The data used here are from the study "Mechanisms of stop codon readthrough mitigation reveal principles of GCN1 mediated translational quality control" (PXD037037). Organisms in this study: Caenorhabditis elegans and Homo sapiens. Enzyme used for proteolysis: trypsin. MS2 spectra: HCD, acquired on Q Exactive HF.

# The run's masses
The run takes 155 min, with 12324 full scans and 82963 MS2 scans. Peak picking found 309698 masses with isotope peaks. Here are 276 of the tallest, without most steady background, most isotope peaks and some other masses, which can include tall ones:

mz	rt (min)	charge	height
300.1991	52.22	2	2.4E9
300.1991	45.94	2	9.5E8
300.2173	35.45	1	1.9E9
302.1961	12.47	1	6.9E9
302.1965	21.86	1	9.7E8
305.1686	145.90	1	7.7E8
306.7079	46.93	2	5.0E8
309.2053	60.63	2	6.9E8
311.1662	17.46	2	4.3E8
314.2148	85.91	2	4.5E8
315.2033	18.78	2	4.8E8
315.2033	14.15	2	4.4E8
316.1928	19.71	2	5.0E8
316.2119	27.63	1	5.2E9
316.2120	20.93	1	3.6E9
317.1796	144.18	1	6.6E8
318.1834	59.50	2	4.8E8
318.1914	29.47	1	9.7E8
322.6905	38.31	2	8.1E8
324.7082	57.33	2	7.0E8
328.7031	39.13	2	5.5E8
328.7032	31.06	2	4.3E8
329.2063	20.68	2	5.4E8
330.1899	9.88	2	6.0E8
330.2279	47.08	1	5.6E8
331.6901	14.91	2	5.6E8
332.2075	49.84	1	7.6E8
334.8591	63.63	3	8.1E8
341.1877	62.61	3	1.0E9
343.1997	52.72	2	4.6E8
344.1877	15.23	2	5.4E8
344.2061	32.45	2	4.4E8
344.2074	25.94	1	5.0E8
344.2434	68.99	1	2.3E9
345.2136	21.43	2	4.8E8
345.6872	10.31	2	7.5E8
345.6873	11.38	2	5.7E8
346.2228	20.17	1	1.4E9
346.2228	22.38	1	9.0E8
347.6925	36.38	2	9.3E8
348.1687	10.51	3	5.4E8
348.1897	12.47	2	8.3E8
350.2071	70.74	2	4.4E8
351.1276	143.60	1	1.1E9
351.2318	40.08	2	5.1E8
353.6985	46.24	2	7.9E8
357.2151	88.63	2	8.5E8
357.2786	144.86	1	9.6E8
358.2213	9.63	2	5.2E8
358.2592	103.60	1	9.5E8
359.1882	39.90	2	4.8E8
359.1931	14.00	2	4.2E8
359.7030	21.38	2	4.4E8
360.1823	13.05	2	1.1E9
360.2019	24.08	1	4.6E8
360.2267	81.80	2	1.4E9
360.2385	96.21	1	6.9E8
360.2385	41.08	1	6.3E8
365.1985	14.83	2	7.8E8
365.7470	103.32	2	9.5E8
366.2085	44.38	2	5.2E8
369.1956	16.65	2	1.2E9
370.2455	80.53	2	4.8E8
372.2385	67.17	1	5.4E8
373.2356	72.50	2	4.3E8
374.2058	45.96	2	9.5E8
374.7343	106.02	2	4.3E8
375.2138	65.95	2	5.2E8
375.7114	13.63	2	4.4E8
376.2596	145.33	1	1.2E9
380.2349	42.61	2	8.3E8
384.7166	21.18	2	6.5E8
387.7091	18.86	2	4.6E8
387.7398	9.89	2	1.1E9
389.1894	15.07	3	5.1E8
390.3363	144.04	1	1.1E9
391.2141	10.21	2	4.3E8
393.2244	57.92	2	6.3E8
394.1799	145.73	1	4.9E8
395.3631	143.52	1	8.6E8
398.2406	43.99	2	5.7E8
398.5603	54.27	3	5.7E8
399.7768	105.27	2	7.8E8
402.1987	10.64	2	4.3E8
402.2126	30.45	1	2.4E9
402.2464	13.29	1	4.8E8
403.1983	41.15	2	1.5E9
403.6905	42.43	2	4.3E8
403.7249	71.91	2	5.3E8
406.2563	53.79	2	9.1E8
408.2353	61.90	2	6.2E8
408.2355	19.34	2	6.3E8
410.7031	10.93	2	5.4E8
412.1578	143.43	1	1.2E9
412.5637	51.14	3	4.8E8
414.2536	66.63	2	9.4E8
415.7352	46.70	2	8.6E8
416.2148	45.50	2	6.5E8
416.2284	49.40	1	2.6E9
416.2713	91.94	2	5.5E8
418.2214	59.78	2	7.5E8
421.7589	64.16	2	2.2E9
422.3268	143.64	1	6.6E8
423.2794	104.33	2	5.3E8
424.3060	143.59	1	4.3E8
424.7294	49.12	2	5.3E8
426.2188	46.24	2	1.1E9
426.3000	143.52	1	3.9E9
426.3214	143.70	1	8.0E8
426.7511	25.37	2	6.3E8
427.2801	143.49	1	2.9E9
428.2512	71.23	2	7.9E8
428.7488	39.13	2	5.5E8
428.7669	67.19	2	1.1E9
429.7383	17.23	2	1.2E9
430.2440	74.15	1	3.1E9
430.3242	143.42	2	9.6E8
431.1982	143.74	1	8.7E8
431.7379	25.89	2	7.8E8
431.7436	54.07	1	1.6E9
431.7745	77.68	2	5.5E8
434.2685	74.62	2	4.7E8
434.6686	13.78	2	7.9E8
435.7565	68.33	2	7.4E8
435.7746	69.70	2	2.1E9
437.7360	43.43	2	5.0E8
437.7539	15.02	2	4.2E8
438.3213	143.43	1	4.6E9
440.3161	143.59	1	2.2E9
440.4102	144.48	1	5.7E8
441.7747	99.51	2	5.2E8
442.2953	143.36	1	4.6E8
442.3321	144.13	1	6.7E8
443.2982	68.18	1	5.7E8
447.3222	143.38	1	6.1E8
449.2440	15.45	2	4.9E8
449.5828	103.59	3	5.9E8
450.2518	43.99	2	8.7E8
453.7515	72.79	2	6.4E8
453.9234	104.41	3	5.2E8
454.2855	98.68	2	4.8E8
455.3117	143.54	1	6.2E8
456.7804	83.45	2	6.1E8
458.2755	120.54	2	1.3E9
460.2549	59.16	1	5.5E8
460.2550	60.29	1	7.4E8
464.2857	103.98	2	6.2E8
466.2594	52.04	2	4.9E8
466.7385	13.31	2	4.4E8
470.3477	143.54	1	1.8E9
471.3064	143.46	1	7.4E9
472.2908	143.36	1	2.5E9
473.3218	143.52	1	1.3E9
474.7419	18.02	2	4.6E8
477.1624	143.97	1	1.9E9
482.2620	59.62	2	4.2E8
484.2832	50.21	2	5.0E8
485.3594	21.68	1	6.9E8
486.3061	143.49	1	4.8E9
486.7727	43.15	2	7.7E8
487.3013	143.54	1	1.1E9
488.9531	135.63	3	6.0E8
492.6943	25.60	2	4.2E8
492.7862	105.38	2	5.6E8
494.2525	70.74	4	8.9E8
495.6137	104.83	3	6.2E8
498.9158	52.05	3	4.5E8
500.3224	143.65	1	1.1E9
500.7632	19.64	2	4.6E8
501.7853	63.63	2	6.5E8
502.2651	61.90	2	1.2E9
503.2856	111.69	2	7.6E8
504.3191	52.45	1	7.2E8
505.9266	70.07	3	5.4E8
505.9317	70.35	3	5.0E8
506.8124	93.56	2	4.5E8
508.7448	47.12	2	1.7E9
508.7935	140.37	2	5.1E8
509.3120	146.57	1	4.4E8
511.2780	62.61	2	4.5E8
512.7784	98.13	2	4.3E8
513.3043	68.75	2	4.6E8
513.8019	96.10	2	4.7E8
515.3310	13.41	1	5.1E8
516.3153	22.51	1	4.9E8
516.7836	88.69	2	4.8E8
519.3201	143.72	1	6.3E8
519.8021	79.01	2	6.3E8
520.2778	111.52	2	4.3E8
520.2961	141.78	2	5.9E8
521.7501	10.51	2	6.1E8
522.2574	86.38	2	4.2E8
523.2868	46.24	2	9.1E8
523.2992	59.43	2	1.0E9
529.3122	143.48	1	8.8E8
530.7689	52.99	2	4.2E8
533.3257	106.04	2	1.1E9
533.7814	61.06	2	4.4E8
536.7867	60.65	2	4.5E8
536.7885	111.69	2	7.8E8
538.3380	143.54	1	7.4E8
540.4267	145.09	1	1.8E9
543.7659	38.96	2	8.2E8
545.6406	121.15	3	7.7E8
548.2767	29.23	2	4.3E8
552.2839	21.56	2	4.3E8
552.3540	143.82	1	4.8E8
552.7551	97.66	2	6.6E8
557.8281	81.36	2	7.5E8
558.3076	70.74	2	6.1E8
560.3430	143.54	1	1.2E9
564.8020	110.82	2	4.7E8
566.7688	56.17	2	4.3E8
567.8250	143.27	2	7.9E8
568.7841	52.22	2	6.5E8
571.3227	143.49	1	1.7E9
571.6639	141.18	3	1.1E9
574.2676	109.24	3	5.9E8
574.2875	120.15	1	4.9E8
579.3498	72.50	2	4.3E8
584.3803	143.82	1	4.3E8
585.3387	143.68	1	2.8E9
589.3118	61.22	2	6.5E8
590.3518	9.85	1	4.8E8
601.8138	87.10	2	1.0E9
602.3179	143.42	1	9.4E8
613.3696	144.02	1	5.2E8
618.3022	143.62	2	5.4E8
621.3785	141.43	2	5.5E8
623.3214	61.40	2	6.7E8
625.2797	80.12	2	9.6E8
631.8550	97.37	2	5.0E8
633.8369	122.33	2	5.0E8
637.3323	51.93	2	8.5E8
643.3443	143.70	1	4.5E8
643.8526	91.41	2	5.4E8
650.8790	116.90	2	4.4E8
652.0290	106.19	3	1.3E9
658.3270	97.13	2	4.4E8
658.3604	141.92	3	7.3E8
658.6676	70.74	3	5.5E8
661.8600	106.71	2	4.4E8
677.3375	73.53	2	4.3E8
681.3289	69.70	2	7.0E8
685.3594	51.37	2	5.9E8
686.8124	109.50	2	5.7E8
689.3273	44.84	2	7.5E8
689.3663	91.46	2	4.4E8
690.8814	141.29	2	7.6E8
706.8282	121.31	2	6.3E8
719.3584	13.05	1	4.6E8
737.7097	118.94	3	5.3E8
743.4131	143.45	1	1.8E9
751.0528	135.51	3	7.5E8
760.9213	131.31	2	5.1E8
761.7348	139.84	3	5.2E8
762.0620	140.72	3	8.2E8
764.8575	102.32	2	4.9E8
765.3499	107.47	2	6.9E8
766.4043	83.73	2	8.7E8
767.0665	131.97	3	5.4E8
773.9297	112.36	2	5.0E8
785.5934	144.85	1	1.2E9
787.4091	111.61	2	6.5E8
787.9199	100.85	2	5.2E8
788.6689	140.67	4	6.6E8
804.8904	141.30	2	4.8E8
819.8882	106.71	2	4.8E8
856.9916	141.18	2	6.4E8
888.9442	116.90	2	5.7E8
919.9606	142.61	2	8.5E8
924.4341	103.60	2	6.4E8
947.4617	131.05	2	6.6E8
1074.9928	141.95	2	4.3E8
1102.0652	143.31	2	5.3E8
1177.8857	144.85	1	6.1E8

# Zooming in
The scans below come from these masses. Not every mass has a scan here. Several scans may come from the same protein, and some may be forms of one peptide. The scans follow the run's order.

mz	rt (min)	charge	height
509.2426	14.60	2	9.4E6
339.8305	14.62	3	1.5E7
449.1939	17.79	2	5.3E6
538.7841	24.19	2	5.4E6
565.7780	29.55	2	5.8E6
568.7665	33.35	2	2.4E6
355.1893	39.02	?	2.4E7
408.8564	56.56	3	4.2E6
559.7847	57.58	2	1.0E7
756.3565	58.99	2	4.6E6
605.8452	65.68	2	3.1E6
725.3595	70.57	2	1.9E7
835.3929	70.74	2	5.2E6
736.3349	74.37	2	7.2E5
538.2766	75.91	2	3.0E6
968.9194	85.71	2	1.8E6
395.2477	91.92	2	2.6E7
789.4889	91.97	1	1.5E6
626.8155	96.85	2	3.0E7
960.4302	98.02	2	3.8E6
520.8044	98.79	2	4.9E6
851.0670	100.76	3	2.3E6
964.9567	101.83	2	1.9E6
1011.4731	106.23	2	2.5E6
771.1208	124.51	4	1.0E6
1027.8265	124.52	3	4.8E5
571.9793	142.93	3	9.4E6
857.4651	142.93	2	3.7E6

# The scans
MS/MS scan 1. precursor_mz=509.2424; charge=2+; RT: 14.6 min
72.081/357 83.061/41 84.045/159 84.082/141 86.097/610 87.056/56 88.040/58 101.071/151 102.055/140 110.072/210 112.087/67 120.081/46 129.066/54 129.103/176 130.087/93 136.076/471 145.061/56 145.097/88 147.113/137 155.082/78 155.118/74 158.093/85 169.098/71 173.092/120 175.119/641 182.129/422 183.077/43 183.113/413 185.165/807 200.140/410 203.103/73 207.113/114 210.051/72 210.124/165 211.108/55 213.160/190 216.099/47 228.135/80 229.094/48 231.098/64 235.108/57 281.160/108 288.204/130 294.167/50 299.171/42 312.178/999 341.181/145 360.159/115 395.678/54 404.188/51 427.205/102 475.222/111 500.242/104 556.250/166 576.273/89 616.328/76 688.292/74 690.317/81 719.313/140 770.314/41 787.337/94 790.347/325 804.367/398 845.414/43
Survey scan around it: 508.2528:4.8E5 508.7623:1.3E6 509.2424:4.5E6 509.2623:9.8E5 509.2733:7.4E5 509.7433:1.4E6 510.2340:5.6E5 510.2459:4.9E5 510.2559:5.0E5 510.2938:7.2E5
Fragment annotation: 175.119 -> y1, 312.178 -> y2, 427.205 -> y3, 556.250 -> y4, 719.313 -> y5, 360.159 -> y5++, 790.347 -> y6, 395.678 -> y6++, 228.135 -> b2, 299.171 -> b3, 158.093 -> y1-NH3, 294.167 -> y2-H2O, 210.124 -> b2-H2O, 211.108 -> b2-NH3, 281.160 -> b3-H2O, 688.292 -> b6-H2O, 101.071 -> a1, 200.140 -> a2, 500.242 -> p-H2O++, 207.113 -> int. AY-CO, 235.108 -> int. AY, 72.081 -> immonium V, 84.045 -> immonium E-H2O, 88.040 -> immonium D, 102.055 -> immonium E, 110.072 -> immonium H, 112.087 -> immonium R-NH3, 136.076 -> immonium Y
Interpretation: QVAYEDHR
ID confidence: 99%

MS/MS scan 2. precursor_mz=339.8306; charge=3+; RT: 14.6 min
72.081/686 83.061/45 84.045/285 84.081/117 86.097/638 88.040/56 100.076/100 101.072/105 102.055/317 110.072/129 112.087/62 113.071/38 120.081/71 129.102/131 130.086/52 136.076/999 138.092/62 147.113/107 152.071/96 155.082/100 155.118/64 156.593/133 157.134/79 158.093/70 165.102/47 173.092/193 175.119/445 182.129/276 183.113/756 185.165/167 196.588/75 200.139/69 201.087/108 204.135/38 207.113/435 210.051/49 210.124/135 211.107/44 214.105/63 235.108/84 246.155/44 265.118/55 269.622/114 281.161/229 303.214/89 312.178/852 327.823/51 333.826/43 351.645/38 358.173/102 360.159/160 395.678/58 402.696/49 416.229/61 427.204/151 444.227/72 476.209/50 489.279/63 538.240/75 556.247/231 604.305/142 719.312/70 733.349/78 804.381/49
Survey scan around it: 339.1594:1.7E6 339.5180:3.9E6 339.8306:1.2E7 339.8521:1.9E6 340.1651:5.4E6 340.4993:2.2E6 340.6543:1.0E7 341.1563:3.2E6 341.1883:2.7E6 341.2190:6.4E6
The same neutral mass as scan 1, in a different charge state and at about the same time. Shared peaks include scan 1's y1, y2, y3, y4, y5, y5++ and y6++.
Fragment annotation: 175.119 -> y1, 312.178 -> y2, 156.593 -> y2++, 427.204 -> y3, 214.105 -> y3++, 556.247 -> y4, 719.312 -> y5, 360.159 -> y5++, 395.678 -> y6++, 158.093 -> y1-NH3, 538.240 -> y4-H2O, 269.622 -> y4-H2O++, 351.645 -> y5-NH3++, 210.124 -> b2-H2O, 211.107 -> b2-NH3, 281.161 -> b3-H2O, 444.227 -> b4-H2O, 101.072 -> a1, 200.139 -> a2, 333.826 -> p-H2O+++, 207.113 -> int. AY-CO, 235.108 -> int. AY, 72.081 -> immonium V, 84.045 -> immonium E-H2O, 88.040 -> immonium D, 102.055 -> immonium E, 110.072 -> immonium H, 112.087 -> immonium R-NH3, 136.076 -> immonium Y
Interpretation: QVAYEDHR
ID confidence: 99%
Another precursor seems to contribute: VIAEDADRK/3 at m/z 339.52, with 147.113 -> y1, 303.214 -> y2, 489.279 -> y4, 604.305 -> y5, 733.349 -> y6, 804.381 -> y7

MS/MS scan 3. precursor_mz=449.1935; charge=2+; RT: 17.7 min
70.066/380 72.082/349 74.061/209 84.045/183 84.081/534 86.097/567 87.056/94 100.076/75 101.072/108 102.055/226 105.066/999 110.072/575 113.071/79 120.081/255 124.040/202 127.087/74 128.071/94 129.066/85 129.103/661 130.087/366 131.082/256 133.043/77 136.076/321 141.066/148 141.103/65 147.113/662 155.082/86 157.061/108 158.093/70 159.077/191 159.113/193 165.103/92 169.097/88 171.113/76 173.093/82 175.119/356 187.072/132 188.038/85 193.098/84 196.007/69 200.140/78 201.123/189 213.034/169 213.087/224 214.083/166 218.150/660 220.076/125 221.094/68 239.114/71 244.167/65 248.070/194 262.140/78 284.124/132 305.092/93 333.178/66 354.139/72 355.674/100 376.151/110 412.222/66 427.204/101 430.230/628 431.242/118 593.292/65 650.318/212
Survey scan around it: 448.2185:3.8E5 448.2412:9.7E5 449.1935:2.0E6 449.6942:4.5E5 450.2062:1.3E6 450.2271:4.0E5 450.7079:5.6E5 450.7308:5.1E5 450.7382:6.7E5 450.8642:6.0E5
Fragment annotation: 147.113 -> y1, 218.150 -> y2, 333.178 -> y3, 430.230 -> y4, 593.292 -> y5, 650.318 -> y6, 248.070 -> b2, 305.092 -> b3, 129.103 -> y1-H2O, 130.087 -> y1-NH3, 200.140 -> y2-H2O, 201.123 -> y2-NH3, 412.222 -> y4-H2O, 220.076 -> a2, 284.124 -> int. PDA, 376.151 -> int. YPD, 70.066 -> immonium P, 84.081 -> immonium K-NH3, 133.043 -> immonium C(cam), 136.076 -> immonium Y
Interpretation: SC[+57.0215]GYPDAK
ID confidence: 99%

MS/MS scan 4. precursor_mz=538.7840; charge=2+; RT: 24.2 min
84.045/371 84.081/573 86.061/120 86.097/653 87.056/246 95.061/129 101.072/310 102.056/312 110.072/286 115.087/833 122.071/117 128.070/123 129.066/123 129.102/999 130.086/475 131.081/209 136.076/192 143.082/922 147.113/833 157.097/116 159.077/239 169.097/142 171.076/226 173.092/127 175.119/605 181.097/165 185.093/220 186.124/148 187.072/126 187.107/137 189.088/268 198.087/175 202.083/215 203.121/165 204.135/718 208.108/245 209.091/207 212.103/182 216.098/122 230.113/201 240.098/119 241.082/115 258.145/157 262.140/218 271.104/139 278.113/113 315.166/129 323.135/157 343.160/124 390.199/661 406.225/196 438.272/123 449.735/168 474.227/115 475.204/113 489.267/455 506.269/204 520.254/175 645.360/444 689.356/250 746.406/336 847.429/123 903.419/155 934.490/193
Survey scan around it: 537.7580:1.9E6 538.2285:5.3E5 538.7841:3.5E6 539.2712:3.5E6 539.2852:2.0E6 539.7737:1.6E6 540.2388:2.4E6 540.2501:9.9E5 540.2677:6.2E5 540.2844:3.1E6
Fragment annotation: 147.113 -> y1, 204.135 -> y2, 390.199 -> y4, 489.267 -> y5, 645.360 -> y7, 746.406 -> y8, 934.490 -> y10, 143.082 -> b2, 230.113 -> b3, 129.102 -> y1-H2O, 130.086 -> y1-NH3, 186.124 -> y2-H2O, 187.107 -> y2-NH3, 315.166 -> y3-H2O, 212.103 -> b3-H2O, 115.087 -> a2, 258.145 -> int. TGV, 343.160 -> int. VGEG, 84.045 -> immonium E-H2O, 84.081 -> immonium K-NH3, 102.056 -> immonium E
Interpretation: AASTTGVVGEGK
ID confidence: 99%

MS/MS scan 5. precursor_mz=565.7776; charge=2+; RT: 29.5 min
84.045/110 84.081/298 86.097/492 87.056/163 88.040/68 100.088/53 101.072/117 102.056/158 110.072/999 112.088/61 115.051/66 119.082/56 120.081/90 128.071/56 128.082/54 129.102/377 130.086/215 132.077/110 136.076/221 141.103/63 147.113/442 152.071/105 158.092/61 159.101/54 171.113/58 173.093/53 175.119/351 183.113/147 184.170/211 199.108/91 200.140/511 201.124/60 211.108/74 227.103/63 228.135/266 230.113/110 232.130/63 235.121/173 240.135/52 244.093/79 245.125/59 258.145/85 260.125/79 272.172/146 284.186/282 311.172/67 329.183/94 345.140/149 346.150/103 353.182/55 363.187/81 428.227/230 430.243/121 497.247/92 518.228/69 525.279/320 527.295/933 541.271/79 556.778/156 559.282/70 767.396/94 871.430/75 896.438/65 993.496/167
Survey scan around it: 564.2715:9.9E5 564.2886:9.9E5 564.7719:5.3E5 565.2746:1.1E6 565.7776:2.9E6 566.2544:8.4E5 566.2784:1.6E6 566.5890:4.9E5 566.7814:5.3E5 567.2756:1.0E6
Fragment annotation: 147.113 -> y1, 363.187 -> y3, 767.396 -> y6, 896.438 -> y7, 993.496 -> y8, 497.247 -> y8++, 235.121 -> b2, 129.102 -> y1-H2O, 130.086 -> y1-NH3, 258.145 -> y2-H2O, 346.150 -> b3-H2O, 556.778 -> p-H2O++, 311.172 -> int. QLS-H2O, 329.183 -> int. QLS, 518.228 -> int. PEYQ, 84.045 -> immonium E-H2O, 84.081 -> immonium K-NH3, 86.097 -> immonium L/I, 101.072 -> immonium Q, 102.056 -> immonium E, 110.072 -> immonium H, 136.076 -> immonium Y
Interpretation: HPEYQLSEK
ID confidence: 99%

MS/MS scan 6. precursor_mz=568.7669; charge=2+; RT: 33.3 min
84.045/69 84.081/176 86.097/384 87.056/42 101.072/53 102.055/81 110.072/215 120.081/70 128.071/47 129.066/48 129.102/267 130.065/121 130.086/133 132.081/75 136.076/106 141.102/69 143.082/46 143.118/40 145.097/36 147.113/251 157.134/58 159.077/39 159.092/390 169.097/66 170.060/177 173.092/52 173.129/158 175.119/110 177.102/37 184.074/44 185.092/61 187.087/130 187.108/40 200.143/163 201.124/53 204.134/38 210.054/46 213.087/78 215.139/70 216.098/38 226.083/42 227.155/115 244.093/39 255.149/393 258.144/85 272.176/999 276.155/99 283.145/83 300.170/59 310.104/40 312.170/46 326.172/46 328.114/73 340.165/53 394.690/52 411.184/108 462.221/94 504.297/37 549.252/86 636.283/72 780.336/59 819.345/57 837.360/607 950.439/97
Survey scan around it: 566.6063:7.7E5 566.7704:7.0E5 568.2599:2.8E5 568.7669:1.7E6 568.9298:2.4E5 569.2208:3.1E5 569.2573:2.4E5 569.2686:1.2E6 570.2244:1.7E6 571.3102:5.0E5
Fragment annotation: 147.113 -> y1, 276.155 -> y2, 462.221 -> y4, 549.252 -> y5, 636.283 -> y6, 780.336 -> y8, 837.360 -> y9, 950.439 -> y10, 300.170 -> b2, 129.102 -> y1-H2O, 130.086 -> y1-NH3, 258.144 -> y2-H2O, 819.345 -> y9-H2O, 272.176 -> a2, 84.045 -> immonium E-H2O, 84.081 -> immonium K-NH3, 86.097 -> immonium L/I, 102.055 -> immonium E, 159.092 -> immonium W
Interpretation: WIGGSSSGEEK
ID confidence: 99%

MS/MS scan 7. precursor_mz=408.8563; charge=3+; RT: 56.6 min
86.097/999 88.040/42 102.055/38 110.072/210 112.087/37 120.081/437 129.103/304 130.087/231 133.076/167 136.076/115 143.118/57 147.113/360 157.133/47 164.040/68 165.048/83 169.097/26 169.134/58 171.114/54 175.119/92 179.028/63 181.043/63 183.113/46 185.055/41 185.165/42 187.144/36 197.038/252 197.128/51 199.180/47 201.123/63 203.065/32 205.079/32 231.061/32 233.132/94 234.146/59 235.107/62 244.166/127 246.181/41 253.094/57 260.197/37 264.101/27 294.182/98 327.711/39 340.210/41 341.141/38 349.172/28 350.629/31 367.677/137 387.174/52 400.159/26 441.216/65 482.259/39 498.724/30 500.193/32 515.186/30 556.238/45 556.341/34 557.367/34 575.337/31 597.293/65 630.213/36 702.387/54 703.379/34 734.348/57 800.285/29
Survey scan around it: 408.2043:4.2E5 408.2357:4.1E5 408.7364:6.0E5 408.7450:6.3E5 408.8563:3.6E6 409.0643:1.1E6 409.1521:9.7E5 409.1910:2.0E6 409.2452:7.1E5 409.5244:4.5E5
Fragment annotation: 147.113 -> y1, 294.182 -> y2, 482.259 -> y4, 597.293 -> y5, 734.348 -> y6, 367.677 -> y6++, 441.216 -> y7++, 498.724 -> y8++, 556.238 -> y9++, 129.103 -> y1-H2O, 130.087 -> y1-NH3, 201.123 -> a2, 185.055 -> int. DS-H2O, 203.065 -> int. DS, 231.061 -> int. DD, 253.094 -> int. HD, 400.159 -> int. DFH, 515.186 -> int. DDFH, 86.097 -> immonium L/I, 88.040 -> immonium D, 110.072 -> immonium H, 120.081 -> immonium F
Interpretation: LDDFHDSTFK
ID confidence: 99%

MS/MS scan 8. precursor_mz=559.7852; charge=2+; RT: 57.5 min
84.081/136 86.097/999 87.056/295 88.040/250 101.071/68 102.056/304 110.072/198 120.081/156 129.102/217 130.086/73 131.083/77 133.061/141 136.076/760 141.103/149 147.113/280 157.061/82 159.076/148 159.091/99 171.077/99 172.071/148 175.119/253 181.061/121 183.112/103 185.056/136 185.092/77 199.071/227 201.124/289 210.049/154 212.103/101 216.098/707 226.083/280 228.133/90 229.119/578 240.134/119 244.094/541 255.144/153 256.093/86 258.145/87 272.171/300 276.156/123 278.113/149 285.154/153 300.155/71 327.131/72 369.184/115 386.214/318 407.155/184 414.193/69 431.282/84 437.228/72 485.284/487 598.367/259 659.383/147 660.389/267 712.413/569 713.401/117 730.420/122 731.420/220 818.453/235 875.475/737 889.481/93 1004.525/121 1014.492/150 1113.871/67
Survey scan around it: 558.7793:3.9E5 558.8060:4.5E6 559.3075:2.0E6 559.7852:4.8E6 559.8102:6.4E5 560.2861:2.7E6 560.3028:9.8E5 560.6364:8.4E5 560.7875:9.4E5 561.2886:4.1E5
Fragment annotation: 175.119 -> y1, 272.171 -> y2, 386.214 -> y3, 485.284 -> y4, 598.367 -> y5, 712.413 -> y6, 875.475 -> y7, 1004.525 -> y8, 244.094 -> b2, 407.155 -> b3, 255.144 -> y2-NH3, 369.184 -> y3-NH3, 226.083 -> b2-H2O, 87.056 -> a1, 216.098 -> a2, 212.103 -> int. NP, 228.133 -> int. NI, 278.113 -> int. YN, 86.097 -> immonium L/I, 102.056 -> immonium E, 136.076 -> immonium Y
Interpretation: NEYNIVNPR
ID confidence: 99%

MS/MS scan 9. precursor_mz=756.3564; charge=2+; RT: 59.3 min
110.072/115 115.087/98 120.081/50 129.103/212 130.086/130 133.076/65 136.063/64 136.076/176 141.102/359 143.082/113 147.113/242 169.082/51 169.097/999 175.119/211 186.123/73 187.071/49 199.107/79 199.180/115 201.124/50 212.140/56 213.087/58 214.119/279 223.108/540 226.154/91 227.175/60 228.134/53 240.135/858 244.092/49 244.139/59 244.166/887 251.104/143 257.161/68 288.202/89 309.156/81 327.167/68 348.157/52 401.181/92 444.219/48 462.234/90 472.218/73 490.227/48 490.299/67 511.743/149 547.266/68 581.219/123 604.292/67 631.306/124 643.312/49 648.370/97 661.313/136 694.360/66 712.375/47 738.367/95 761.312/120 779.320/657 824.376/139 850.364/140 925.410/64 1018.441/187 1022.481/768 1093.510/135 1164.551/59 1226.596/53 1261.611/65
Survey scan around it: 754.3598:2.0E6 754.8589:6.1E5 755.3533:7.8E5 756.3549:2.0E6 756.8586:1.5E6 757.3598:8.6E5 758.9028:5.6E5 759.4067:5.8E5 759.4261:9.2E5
Fragment annotation: nothing assigned
Interpretation: unidentified

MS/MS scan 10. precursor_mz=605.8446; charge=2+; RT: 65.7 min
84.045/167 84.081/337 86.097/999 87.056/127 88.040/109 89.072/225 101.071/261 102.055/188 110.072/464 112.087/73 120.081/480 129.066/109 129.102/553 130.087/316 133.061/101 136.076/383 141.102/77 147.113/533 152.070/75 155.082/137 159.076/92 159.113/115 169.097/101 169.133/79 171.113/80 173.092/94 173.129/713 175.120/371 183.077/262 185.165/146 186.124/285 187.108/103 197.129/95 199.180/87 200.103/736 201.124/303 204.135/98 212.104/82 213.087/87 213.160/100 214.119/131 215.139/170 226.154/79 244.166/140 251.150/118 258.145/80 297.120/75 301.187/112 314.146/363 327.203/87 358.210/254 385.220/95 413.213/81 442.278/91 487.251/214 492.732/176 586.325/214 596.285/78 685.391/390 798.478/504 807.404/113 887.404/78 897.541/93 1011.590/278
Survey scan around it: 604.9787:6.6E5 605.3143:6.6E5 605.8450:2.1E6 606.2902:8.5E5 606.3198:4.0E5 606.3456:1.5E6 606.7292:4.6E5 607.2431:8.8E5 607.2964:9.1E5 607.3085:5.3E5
Fragment annotation: 147.113 -> y1, 244.166 -> y2, 301.187 -> y3, 358.210 -> y4, 487.251 -> y5, 586.325 -> y6, 685.391 -> y7, 798.478 -> y8, 897.541 -> y9, 1011.590 -> y10, 200.103 -> b2, 314.146 -> b3, 413.213 -> b4, 129.102 -> y1-H2O, 130.087 -> y1-NH3, 226.154 -> y2-H2O, 183.077 -> b2-NH3, 297.120 -> b3-NH3, 385.220 -> a4, 155.082 -> int. GP, 185.165 -> int. VI-CO, 186.124 -> int. NV-CO, 212.104 -> int. GGP, 213.160 -> int. VI, 214.119 -> int. NV, 327.203 -> int. NVI, 84.045 -> immonium E-H2O, 84.081 -> immonium K-NH3, 86.097 -> immonium L/I, 87.056 -> immonium N, 101.071 -> immonium Q, 102.055 -> immonium E
Interpretation: AQNVIVVEGGPK
ID confidence: 99%

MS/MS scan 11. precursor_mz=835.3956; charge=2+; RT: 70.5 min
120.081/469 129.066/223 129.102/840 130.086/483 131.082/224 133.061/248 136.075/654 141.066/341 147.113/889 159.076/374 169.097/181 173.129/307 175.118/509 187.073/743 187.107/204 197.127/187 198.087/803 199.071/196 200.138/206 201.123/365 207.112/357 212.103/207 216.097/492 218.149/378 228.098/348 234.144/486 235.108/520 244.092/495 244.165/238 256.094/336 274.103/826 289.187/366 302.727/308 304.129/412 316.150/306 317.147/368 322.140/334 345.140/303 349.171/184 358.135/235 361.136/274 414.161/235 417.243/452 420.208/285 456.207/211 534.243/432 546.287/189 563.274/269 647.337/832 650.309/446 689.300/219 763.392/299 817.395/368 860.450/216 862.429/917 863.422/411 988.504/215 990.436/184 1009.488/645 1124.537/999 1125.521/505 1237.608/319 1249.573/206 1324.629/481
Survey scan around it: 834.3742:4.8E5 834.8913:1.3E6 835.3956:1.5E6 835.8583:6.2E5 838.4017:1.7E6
Fragment annotation: 147.113 -> y1, 234.144 -> y2, 349.171 -> y3, 420.208 -> y4, 534.243 -> y5, 647.337 -> y6, 860.450 -> y8, 988.504 -> y9, 1249.573 -> y11, 235.108 -> b2, 322.140 -> b3, 129.102 -> y1-H2O, 130.086 -> y1-NH3, 304.129 -> b3-H2O, 207.112 -> a2, 256.094 -> int. ADS-H2O, 274.103 -> int. ADS, 136.075 -> immonium Y
Interpretation: AYSVNM[+15.9949]QNVLNADSK
ID confidence: 99%
Another precursor seems to contribute: ASGESLDFSQTEQAAK/2 at m/z 834.89, with 159.076 -> b2, 216.097 -> b3, 218.149 -> y2, 289.187 -> y3, 345.140 -> b4, 417.243 -> y4, 546.287 -> y5, 862.429 -> y8, 1009.488 -> y9, 1237.608 -> y11, 1324.629 -> y12

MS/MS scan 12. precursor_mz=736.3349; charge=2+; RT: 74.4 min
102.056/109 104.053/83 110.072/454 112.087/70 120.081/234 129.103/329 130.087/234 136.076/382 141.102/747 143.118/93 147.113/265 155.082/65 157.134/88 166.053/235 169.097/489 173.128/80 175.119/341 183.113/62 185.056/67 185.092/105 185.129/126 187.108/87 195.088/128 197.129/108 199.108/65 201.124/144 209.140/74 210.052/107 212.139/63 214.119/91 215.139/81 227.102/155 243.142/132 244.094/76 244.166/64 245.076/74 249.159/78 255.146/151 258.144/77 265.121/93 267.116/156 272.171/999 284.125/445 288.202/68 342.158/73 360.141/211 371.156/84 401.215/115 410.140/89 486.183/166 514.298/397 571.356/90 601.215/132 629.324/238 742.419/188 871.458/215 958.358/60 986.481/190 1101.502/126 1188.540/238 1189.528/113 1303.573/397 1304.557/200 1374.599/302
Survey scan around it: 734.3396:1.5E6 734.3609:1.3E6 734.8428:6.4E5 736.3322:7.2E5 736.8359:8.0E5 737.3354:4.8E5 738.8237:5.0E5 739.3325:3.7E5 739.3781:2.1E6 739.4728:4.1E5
Fragment annotation: 175.119 -> y1, 272.171 -> y2, 401.215 -> y3, 514.298 -> y4, 629.324 -> y5, 742.419 -> y6, 871.458 -> y7, 986.481 -> y8, 1101.502 -> y9, 1188.540 -> y10, 1303.573 -> y11, 1374.599 -> y12, 169.097 -> b2, 284.125 -> b3, 371.156 -> b4, 486.183 -> b5, 601.215 -> b6, 958.358 -> b9, 255.146 -> y2-NH3, 141.102 -> a2, 199.108 -> int. EP-CO, 227.102 -> int. EP, 245.076 -> int. DE, 102.056 -> immonium E, 112.087 -> immonium R-NH3
Interpretation: PADSDDEIDIEPR
ID confidence: 99%

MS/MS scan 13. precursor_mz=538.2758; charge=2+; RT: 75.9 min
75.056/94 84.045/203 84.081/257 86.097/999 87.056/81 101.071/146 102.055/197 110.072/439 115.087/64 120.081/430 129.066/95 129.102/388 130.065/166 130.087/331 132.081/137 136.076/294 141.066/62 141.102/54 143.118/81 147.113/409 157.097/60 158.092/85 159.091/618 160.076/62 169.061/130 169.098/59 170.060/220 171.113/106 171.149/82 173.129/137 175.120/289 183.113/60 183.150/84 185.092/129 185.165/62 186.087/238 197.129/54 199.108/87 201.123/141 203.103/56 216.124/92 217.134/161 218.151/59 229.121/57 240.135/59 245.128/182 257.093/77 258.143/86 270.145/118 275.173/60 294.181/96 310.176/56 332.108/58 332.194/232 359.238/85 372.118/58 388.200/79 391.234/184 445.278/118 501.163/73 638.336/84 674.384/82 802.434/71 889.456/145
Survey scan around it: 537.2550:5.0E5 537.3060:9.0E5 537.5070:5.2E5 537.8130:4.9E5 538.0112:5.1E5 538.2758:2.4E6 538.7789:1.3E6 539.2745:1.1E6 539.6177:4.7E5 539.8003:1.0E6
Fragment annotation: 147.113 -> y1, 275.173 -> y2, 332.194 -> y3, 445.278 -> y4, 802.434 -> y7, 129.102 -> y1-H2O, 130.087 -> y1-NH3, 258.143 -> y2-NH3, 332.108 -> int. SDE, 84.045 -> immonium E-H2O, 84.081 -> immonium K-NH3, 86.097 -> immonium L/I, 101.071 -> immonium Q, 102.055 -> immonium E, 159.091 -> immonium W
Interpretation: WSDEIIGQK
ID confidence: 99%

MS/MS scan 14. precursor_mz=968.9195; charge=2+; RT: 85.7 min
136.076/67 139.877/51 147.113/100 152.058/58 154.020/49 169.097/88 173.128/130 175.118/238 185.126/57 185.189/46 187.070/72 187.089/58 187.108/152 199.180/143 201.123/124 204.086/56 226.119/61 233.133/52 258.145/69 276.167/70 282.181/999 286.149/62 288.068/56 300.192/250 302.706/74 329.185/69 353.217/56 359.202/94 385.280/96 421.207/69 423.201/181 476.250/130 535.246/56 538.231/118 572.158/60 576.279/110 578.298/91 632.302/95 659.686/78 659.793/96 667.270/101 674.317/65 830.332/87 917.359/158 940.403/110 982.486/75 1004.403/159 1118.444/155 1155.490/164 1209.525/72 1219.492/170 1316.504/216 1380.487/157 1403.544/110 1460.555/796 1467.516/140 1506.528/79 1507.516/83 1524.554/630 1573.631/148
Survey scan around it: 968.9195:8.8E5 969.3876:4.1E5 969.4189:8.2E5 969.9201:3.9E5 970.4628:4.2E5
Fragment annotation: 175.118 -> y1, 276.167 -> y2, 423.201 -> y3, 538.231 -> y4, 667.270 -> y5, 830.332 -> y6, 917.359 -> y7, 1004.403 -> y8, 1380.487 -> y11, 1467.516 -> y12, 1524.554 -> y13, 187.108 -> b2, 300.192 -> b3, 359.202 -> y3-CH4SO, 940.403 -> y8-CH4SO, 1316.504 -> y11-CH4SO, 1460.555 -> y13-CH4SO, 1506.528 -> y13-H2O, 1507.516 -> y13-NH3, 1573.631 -> y14-CH4SO, 169.097 -> b2-H2O, 282.181 -> b3-H2O, 173.128 -> int. SL-CO, 201.123 -> int. SL, 258.145 -> int. IGS, 136.076 -> immonium Y
Interpretation: VSLIGSC[+57.0215]TN[+0.9840]SSYEDM[+15.9949]TR
ID confidence: 25%

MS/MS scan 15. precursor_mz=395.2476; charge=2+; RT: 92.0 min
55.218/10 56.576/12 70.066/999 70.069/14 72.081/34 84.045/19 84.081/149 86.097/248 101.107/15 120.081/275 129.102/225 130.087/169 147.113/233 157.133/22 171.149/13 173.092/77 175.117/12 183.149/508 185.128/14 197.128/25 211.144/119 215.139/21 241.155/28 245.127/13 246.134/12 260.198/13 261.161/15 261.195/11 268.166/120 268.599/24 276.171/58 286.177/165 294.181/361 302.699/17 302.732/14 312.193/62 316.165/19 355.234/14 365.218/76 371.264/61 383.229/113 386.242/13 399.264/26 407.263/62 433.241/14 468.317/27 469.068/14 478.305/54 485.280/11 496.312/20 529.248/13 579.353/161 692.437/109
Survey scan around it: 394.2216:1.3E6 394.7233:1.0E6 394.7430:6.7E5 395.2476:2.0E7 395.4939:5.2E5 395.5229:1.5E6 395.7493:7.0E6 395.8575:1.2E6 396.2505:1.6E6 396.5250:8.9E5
Fragment annotation: 147.113 -> y1, 294.181 -> y2, 407.263 -> y3, 478.305 -> y4, 579.353 -> y5, 692.437 -> y6, 211.144 -> b2, 312.193 -> b3, 383.229 -> b4, 496.312 -> b5, 129.102 -> y1-H2O, 130.087 -> y1-NH3, 276.171 -> y2-H2O, 365.218 -> b4-H2O, 183.149 -> a2, 355.234 -> a4, 468.317 -> a5, 386.242 -> p-H2O++, 157.133 -> int. AI-CO, 173.092 -> int. TA, 185.128 -> int. AI, 197.128 -> int. LT-H2O, 215.139 -> int. LT, 261.161 -> int. IF, 268.166 -> int. LTA-H2O, 286.177 -> int. LTA, 399.264 -> int. LTAI, 70.066 -> immonium P, 84.081 -> immonium K-NH3, 86.097 -> immonium L/I, 101.107 -> immonium K, 120.081 -> immonium F
Interpretation: PLTAIFK
ID confidence: 99%

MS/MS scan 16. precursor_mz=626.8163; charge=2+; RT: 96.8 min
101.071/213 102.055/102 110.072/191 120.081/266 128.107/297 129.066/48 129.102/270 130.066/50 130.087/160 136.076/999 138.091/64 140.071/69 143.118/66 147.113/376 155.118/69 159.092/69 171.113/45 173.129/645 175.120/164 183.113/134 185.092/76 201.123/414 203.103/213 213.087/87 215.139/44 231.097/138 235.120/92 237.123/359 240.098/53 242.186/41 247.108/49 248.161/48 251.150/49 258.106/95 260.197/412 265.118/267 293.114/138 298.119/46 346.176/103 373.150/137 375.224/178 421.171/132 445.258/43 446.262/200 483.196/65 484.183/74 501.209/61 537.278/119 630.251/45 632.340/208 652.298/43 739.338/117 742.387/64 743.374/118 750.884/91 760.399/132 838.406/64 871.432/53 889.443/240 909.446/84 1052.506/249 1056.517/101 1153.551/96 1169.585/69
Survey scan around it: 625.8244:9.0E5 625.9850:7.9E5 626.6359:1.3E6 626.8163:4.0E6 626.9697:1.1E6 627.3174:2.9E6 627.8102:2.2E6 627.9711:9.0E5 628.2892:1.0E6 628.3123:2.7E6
Fragment annotation: 147.113 -> y1, 260.197 -> y2, 375.224 -> y3, 446.262 -> y4, 632.340 -> y5, 760.399 -> y6, 889.443 -> y7, 1052.506 -> y8, 1153.551 -> y9, 201.123 -> b2, 129.102 -> y1-H2O, 130.087 -> y1-NH3, 242.186 -> y2-H2O, 742.387 -> y6-H2O, 743.374 -> y6-NH3, 871.432 -> y7-H2O, 183.113 -> b2-H2O, 346.176 -> b3-H2O, 173.129 -> a2, 237.123 -> int. TY-CO, 240.098 -> int. EQ-H2O, 247.108 -> int. TY-H2O, 258.106 -> int. EQ, 265.118 -> int. TY, 293.114 -> int. YE, 373.150 -> int. WAD, 421.171 -> int. YEQ, 501.209 -> int. QWAD, 101.071 -> immonium Q, 102.055 -> immonium E, 136.076 -> immonium Y, 159.092 -> immonium W
Interpretation: VTYEQWADIK
ID confidence: 99%

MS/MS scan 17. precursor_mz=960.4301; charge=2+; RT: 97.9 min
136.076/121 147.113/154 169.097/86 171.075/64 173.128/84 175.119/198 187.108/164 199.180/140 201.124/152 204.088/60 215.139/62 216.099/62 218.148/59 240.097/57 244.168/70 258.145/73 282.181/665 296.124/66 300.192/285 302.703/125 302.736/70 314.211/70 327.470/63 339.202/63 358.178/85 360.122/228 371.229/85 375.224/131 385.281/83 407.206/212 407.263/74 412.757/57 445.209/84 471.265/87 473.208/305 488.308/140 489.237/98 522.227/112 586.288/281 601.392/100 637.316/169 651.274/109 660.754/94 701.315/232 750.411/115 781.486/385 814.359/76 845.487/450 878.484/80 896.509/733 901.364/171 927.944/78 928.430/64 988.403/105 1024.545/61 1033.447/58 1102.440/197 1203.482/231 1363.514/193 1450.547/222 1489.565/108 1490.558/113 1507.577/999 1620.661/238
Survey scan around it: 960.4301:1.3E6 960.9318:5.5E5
Fragment annotation: 175.119 -> y1, 407.206 -> y3, 522.227 -> y4, 651.274 -> y5, 901.364 -> y7, 988.403 -> y8, 1102.440 -> y9, 1203.482 -> y10, 1363.514 -> y11, 1450.547 -> y12, 1507.577 -> y13, 1620.661 -> y14, 187.108 -> b2, 300.192 -> b3, 1489.565 -> y13-H2O, 1490.558 -> y13-NH3, 169.097 -> b2-H2O, 282.181 -> b3-H2O, 173.128 -> int. SL-CO, 201.124 -> int. SL, 216.099 -> int. TN, 258.145 -> int. IGS, 371.229 -> int. SLIG, 136.076 -> immonium Y
Interpretation: VSLIGSC[+57.0215]TNSSYEDMTR
ID confidence: 99%

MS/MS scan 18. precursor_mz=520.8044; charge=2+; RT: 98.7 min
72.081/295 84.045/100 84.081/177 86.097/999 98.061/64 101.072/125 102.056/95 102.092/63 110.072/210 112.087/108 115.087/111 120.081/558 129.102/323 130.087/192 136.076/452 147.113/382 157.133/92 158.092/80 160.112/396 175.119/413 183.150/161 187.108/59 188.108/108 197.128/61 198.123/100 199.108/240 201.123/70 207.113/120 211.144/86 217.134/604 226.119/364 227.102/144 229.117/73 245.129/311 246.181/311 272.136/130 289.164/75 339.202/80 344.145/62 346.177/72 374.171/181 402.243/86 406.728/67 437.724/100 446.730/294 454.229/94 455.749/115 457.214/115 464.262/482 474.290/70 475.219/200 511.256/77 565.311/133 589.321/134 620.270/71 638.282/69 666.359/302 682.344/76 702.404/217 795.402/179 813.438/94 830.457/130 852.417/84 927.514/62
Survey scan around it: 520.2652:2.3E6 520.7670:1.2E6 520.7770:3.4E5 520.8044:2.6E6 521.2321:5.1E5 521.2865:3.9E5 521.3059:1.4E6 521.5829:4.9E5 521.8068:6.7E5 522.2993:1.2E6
Fragment annotation: 147.113 -> y1, 246.181 -> y2, 474.290 -> y4, 589.321 -> y5, 702.404 -> y6, 830.457 -> y7, 927.514 -> y8, 464.262 -> y8++, 211.144 -> b2, 339.202 -> b3, 129.102 -> y1-H2O, 130.087 -> y1-NH3, 813.438 -> y7-NH3, 406.728 -> y7-H2O++, 455.749 -> y8-NH3++, 183.150 -> a2, 344.145 -> int. DVE, 454.229 -> int. PQID, 682.344 -> int. PQIDVE, 72.081 -> immonium V, 84.045 -> immonium E-H2O, 84.081 -> immonium K-NH3, 86.097 -> immonium L/I, 101.072 -> immonium Q, 102.056 -> immonium E
Interpretation: LPQIDVEVK
ID confidence: 99%

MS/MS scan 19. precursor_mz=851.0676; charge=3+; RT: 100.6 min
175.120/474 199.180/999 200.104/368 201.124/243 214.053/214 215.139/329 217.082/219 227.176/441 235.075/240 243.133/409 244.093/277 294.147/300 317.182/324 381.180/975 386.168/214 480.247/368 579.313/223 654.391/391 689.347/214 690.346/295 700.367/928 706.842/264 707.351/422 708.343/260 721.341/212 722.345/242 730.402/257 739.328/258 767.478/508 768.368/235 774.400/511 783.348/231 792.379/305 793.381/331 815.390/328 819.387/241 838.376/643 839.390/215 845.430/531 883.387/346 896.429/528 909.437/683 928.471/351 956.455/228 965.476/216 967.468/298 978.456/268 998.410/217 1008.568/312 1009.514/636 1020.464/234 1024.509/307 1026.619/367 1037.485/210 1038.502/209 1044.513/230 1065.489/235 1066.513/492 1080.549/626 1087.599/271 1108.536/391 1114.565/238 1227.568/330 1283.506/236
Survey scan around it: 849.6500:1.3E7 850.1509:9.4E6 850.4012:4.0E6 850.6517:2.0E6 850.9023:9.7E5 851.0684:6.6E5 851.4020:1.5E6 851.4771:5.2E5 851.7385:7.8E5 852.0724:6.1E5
Fragment annotation: 294.147 -> y2, 381.180 -> y3, 480.247 -> y4, 579.313 -> y5, 909.437 -> y9, 1037.485 -> y10, 1108.536 -> y11, 227.176 -> b2, 768.368 -> b7, 896.429 -> b9, 1009.514 -> b10, 1080.549 -> b11, 1227.568 -> b12, 722.345 -> b14++, 317.182 -> y3-CH4SO, 774.400 -> y8-CH4SO, 845.430 -> y9-CH4SO, 1020.464 -> y10-NH3, 819.387 -> y16-H2O++, 199.180 -> a2
Interpretation: LISGEHMGALAM[+15.9949]SEAQAGSDVVSM[+15.9949]K
ID confidence: 99%

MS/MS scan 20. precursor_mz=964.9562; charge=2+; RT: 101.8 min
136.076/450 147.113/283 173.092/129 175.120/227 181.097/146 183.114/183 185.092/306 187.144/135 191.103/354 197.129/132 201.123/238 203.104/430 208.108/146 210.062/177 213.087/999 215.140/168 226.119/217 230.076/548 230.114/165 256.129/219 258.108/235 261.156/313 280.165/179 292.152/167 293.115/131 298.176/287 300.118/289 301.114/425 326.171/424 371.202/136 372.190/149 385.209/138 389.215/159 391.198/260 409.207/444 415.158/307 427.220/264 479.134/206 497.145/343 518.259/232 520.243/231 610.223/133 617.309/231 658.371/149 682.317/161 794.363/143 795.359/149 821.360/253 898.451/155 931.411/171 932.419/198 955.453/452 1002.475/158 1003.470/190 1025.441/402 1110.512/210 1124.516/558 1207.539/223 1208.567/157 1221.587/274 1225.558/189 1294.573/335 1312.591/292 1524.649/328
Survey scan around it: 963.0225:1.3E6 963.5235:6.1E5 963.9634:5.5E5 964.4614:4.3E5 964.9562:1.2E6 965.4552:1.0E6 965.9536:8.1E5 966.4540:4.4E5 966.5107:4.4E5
Fragment annotation: 191.103 -> y2, 292.152 -> y3, 617.309 -> y6, 230.076 -> b2, 301.114 -> b3, 415.158 -> b4, 821.360 -> b8, 1025.441 -> b10, 1124.516 -> b11, 1225.558 -> b12, 1312.591 -> b13, 1524.649 -> b15, 173.092 -> y2-H2O, 1207.539 -> b12-H2O, 1294.573 -> b13-H2O, 300.118 -> int. SPD, 326.171 -> int. PDI, 385.209 -> int. VTSP, 427.220 -> int. PDIT
Interpretation: NDANPATHGFVTSPDITTA
ID confidence: 99%

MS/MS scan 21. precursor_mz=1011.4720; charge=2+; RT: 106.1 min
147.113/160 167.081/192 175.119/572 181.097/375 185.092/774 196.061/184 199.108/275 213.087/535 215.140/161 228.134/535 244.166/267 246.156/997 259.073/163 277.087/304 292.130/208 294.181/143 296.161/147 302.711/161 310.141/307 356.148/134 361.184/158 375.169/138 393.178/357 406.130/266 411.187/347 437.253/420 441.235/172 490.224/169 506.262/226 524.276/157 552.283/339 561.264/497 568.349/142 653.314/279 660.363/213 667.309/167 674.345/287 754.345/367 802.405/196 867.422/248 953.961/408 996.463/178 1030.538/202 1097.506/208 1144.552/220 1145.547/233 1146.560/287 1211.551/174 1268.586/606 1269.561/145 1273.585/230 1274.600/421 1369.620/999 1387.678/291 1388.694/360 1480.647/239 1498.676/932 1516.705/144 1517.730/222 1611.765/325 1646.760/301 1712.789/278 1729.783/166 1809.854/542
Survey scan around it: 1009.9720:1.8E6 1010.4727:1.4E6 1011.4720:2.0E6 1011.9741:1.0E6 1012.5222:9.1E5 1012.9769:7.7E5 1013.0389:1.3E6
Fragment annotation: 175.119 -> y1, 437.253 -> y3, 552.283 -> y4, 667.309 -> y5, 754.345 -> y6, 867.422 -> y7, 996.463 -> y8, 1097.506 -> y9, 1211.551 -> y10, 1369.620 -> y12, 1498.676 -> y13, 1611.765 -> y14, 1712.789 -> y15, 1809.854 -> y16, 953.961 -> y17++, 213.087 -> b2, 310.141 -> b3, 411.187 -> b4, 524.276 -> b5, 653.314 -> b6, 1268.586 -> b12, 1480.647 -> y13-H2O, 292.130 -> b3-H2O, 393.178 -> b4-H2O, 506.262 -> b5-H2O, 185.092 -> a2, 181.097 -> int. PT-H2O, 199.108 -> int. PT, 215.140 -> int. TL, 296.161 -> int. PPT, 441.235 -> int. PTLE
Interpretation: DPPTLETGNTELSDDYVR
ID confidence: 99%
Another precursor seems to contribute: VQM[+15.9949]EELEDNLQIAEDAR/2 at m/z 1009.97, with 228.134 -> b2, 246.156 -> y2, 361.184 -> y3, 375.169 -> b3, 490.224 -> y4, 561.264 -> y5, 674.345 -> y6, 802.405 -> y7

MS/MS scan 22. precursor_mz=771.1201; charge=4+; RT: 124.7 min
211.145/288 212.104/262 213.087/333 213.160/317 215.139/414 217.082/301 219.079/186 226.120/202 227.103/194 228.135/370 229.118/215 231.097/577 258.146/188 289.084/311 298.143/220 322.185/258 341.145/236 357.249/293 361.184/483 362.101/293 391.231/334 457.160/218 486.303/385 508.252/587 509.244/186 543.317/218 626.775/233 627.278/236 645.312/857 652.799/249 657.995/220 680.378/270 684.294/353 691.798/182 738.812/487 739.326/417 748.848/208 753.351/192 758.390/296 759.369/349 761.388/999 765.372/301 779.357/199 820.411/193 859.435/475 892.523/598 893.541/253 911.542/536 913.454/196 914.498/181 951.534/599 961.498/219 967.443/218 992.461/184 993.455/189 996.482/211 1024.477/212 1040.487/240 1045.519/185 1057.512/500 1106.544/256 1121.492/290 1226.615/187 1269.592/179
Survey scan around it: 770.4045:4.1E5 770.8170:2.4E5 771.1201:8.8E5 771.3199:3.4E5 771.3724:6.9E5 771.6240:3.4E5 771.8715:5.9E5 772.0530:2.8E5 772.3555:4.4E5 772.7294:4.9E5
Fragment annotation: 357.249 -> y3, 543.317 -> y5, 680.378 -> y6, 951.534 -> y9, 1040.487 -> y19++, 765.372 -> y21+++, 1269.592 -> y23++
Interpretation: AITEEDETLEEHEGFADTLGTLHGEPIK
ID confidence: 90%

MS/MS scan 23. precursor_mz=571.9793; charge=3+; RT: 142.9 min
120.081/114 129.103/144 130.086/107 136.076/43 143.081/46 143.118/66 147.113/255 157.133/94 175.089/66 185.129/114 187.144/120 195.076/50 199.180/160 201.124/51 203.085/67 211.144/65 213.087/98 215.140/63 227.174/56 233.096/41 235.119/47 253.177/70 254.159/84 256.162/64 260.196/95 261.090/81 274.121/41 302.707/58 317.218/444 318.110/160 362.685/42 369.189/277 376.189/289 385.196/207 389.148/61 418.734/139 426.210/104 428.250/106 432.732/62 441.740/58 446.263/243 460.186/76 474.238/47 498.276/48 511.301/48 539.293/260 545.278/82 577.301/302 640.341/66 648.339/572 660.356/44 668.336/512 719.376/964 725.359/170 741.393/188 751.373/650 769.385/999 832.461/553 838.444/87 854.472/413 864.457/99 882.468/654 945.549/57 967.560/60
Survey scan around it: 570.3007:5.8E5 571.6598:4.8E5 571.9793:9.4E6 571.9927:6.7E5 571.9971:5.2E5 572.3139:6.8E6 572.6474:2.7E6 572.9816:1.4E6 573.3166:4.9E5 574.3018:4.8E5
Fragment annotation: 147.113 -> y1, 260.196 -> y2, 317.218 -> y3, 446.263 -> y4, 577.301 -> y5, 648.339 -> y6, 719.376 -> y7, 832.461 -> y8, 945.549 -> y9, 254.159 -> b2, 369.189 -> b3, 426.210 -> b4, 539.293 -> b5, 668.336 -> b6, 769.385 -> b7, 385.196 -> b7++, 882.468 -> b8, 441.740 -> b8++, 498.276 -> b9++, 129.103 -> y1-H2O, 130.086 -> y1-NH3, 428.250 -> y4-H2O, 751.373 -> b7-H2O, 376.189 -> b7-H2O++, 864.457 -> b8-H2O, 432.732 -> b8-H2O++, 511.301 -> a5, 640.341 -> a6, 741.393 -> a7, 854.472 -> a8, 143.081 -> int. AA, 157.133 -> int. IA-CO, 175.089 -> int. AM-CO, 185.129 -> int. IA, 187.144 -> int. TI-CO, 199.180 -> int. II-CO, 203.085 -> int. AM, 213.087 -> int. PD, 215.140 -> int. TI, 227.174 -> int. II, 233.096 -> int. ME-CO, 261.090 -> int. ME, 274.121 -> int. AAM, 318.110 -> int. MEG, 389.148 -> int. AMEG
Interpretation: RPDGLETIIAAMEGLK
ID confidence: 99%

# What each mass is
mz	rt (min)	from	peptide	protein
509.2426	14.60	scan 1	QVAYEDHR	gst-1
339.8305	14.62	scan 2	QVAYEDHR	gst-1
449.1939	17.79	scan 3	SC[+57.0215]GYPDAK	rpl-37.1
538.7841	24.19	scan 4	AASTTGVVGEGK	pqn-87
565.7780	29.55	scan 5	HPEYQLSEK	Endoplasmic reticulum lectin 1 (Q9NF22)
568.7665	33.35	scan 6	WIGGSSSGEEK	Y53F4B.39
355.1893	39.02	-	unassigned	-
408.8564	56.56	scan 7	LDDFHDSTFK	Endoplasmic reticulum lectin 1 (Q9NF22)
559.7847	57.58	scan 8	NEYNIVNPR	ctns-1
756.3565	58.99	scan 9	unassigned	-
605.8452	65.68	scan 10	AQNVIVVEGGPK	prp-3
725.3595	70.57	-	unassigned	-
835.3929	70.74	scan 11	AYSVNM[+15.9949]QNVLNADSK	psf-3
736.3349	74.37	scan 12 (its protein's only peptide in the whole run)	PADSDDEIDIEPR	deps-1 (rests on one peptide)
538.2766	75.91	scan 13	WSDEIIGQK	prp-3
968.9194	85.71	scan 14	VSLIGSC[+57.0215]TN[+0.9840]SSYEDM[+15.9949]TR (only a guess)	aco-2, if the peptide is right
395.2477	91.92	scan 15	PLTAIFK	aco-2
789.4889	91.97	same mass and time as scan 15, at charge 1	PLTAIFK	aco-2
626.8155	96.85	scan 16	VTYEQWADIK	gst-1
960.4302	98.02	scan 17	VSLIGSC[+57.0215]TNSSYEDMTR	aco-2
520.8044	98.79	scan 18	LPQIDVEVK	Endoplasmic reticulum lectin 1 (Q9NF22)
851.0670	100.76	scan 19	LISGEHMGALAM[+15.9949]SEAQAGSDVVSM[+15.9949]K	ivd-1
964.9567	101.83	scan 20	NDANPATHGFVTSPDITTA	aco-2
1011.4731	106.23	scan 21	DPPTLETGNTELSDDYVR	Endoplasmic reticulum lectin 1 (Q9NF22)
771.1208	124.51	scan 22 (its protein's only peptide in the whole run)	AITEEDETLEEHEGFADTLGTLHGEPIK	Dynein regulatory complex protein 10 (O62132) (rests on one peptide)
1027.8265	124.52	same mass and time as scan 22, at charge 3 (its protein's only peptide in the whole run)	AITEEDETLEEHEGFADTLGTLHGEPIK	Dynein regulatory complex protein 10 (O62132) (rests on one peptide)
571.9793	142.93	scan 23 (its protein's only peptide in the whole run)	RPDGLETIIAAMEGLK	gln-6 (rests on one peptide)
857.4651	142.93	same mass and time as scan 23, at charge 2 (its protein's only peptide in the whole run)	RPDGLETIIAAMEGLK	gln-6 (rests on one peptide)

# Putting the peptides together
- Scans 1, 2 and 16: 2 peptides of Glutathione S-transferase P (gst-1, P10299). These scans cover residues 25-42 of its 208 residues.
- Scans 5, 7, 18 and 21: 4 peptides of Endoplasmic reticulum lectin 1 (CELE_Y105E8A.2, Q9NF22). These scans cover residues 47-64, 77-85, 234-242 and 268-277 of its 535 residues.
- Scans 10 and 13: 2 peptides of U4/U6 small nuclear ribonucleoprotein Prp3 (prp-3, Q21486). These scans cover residues 514-525 and 540-548 of its 621 residues.
- Scans 15, 17 and 20: 3 peptides of Probable aconitate hydratase, mitochondrial (aco-2, P34455). These scans cover residues 376-392, 477-495 and 731-737 of its 777 residues. Scan 14 may belong here too.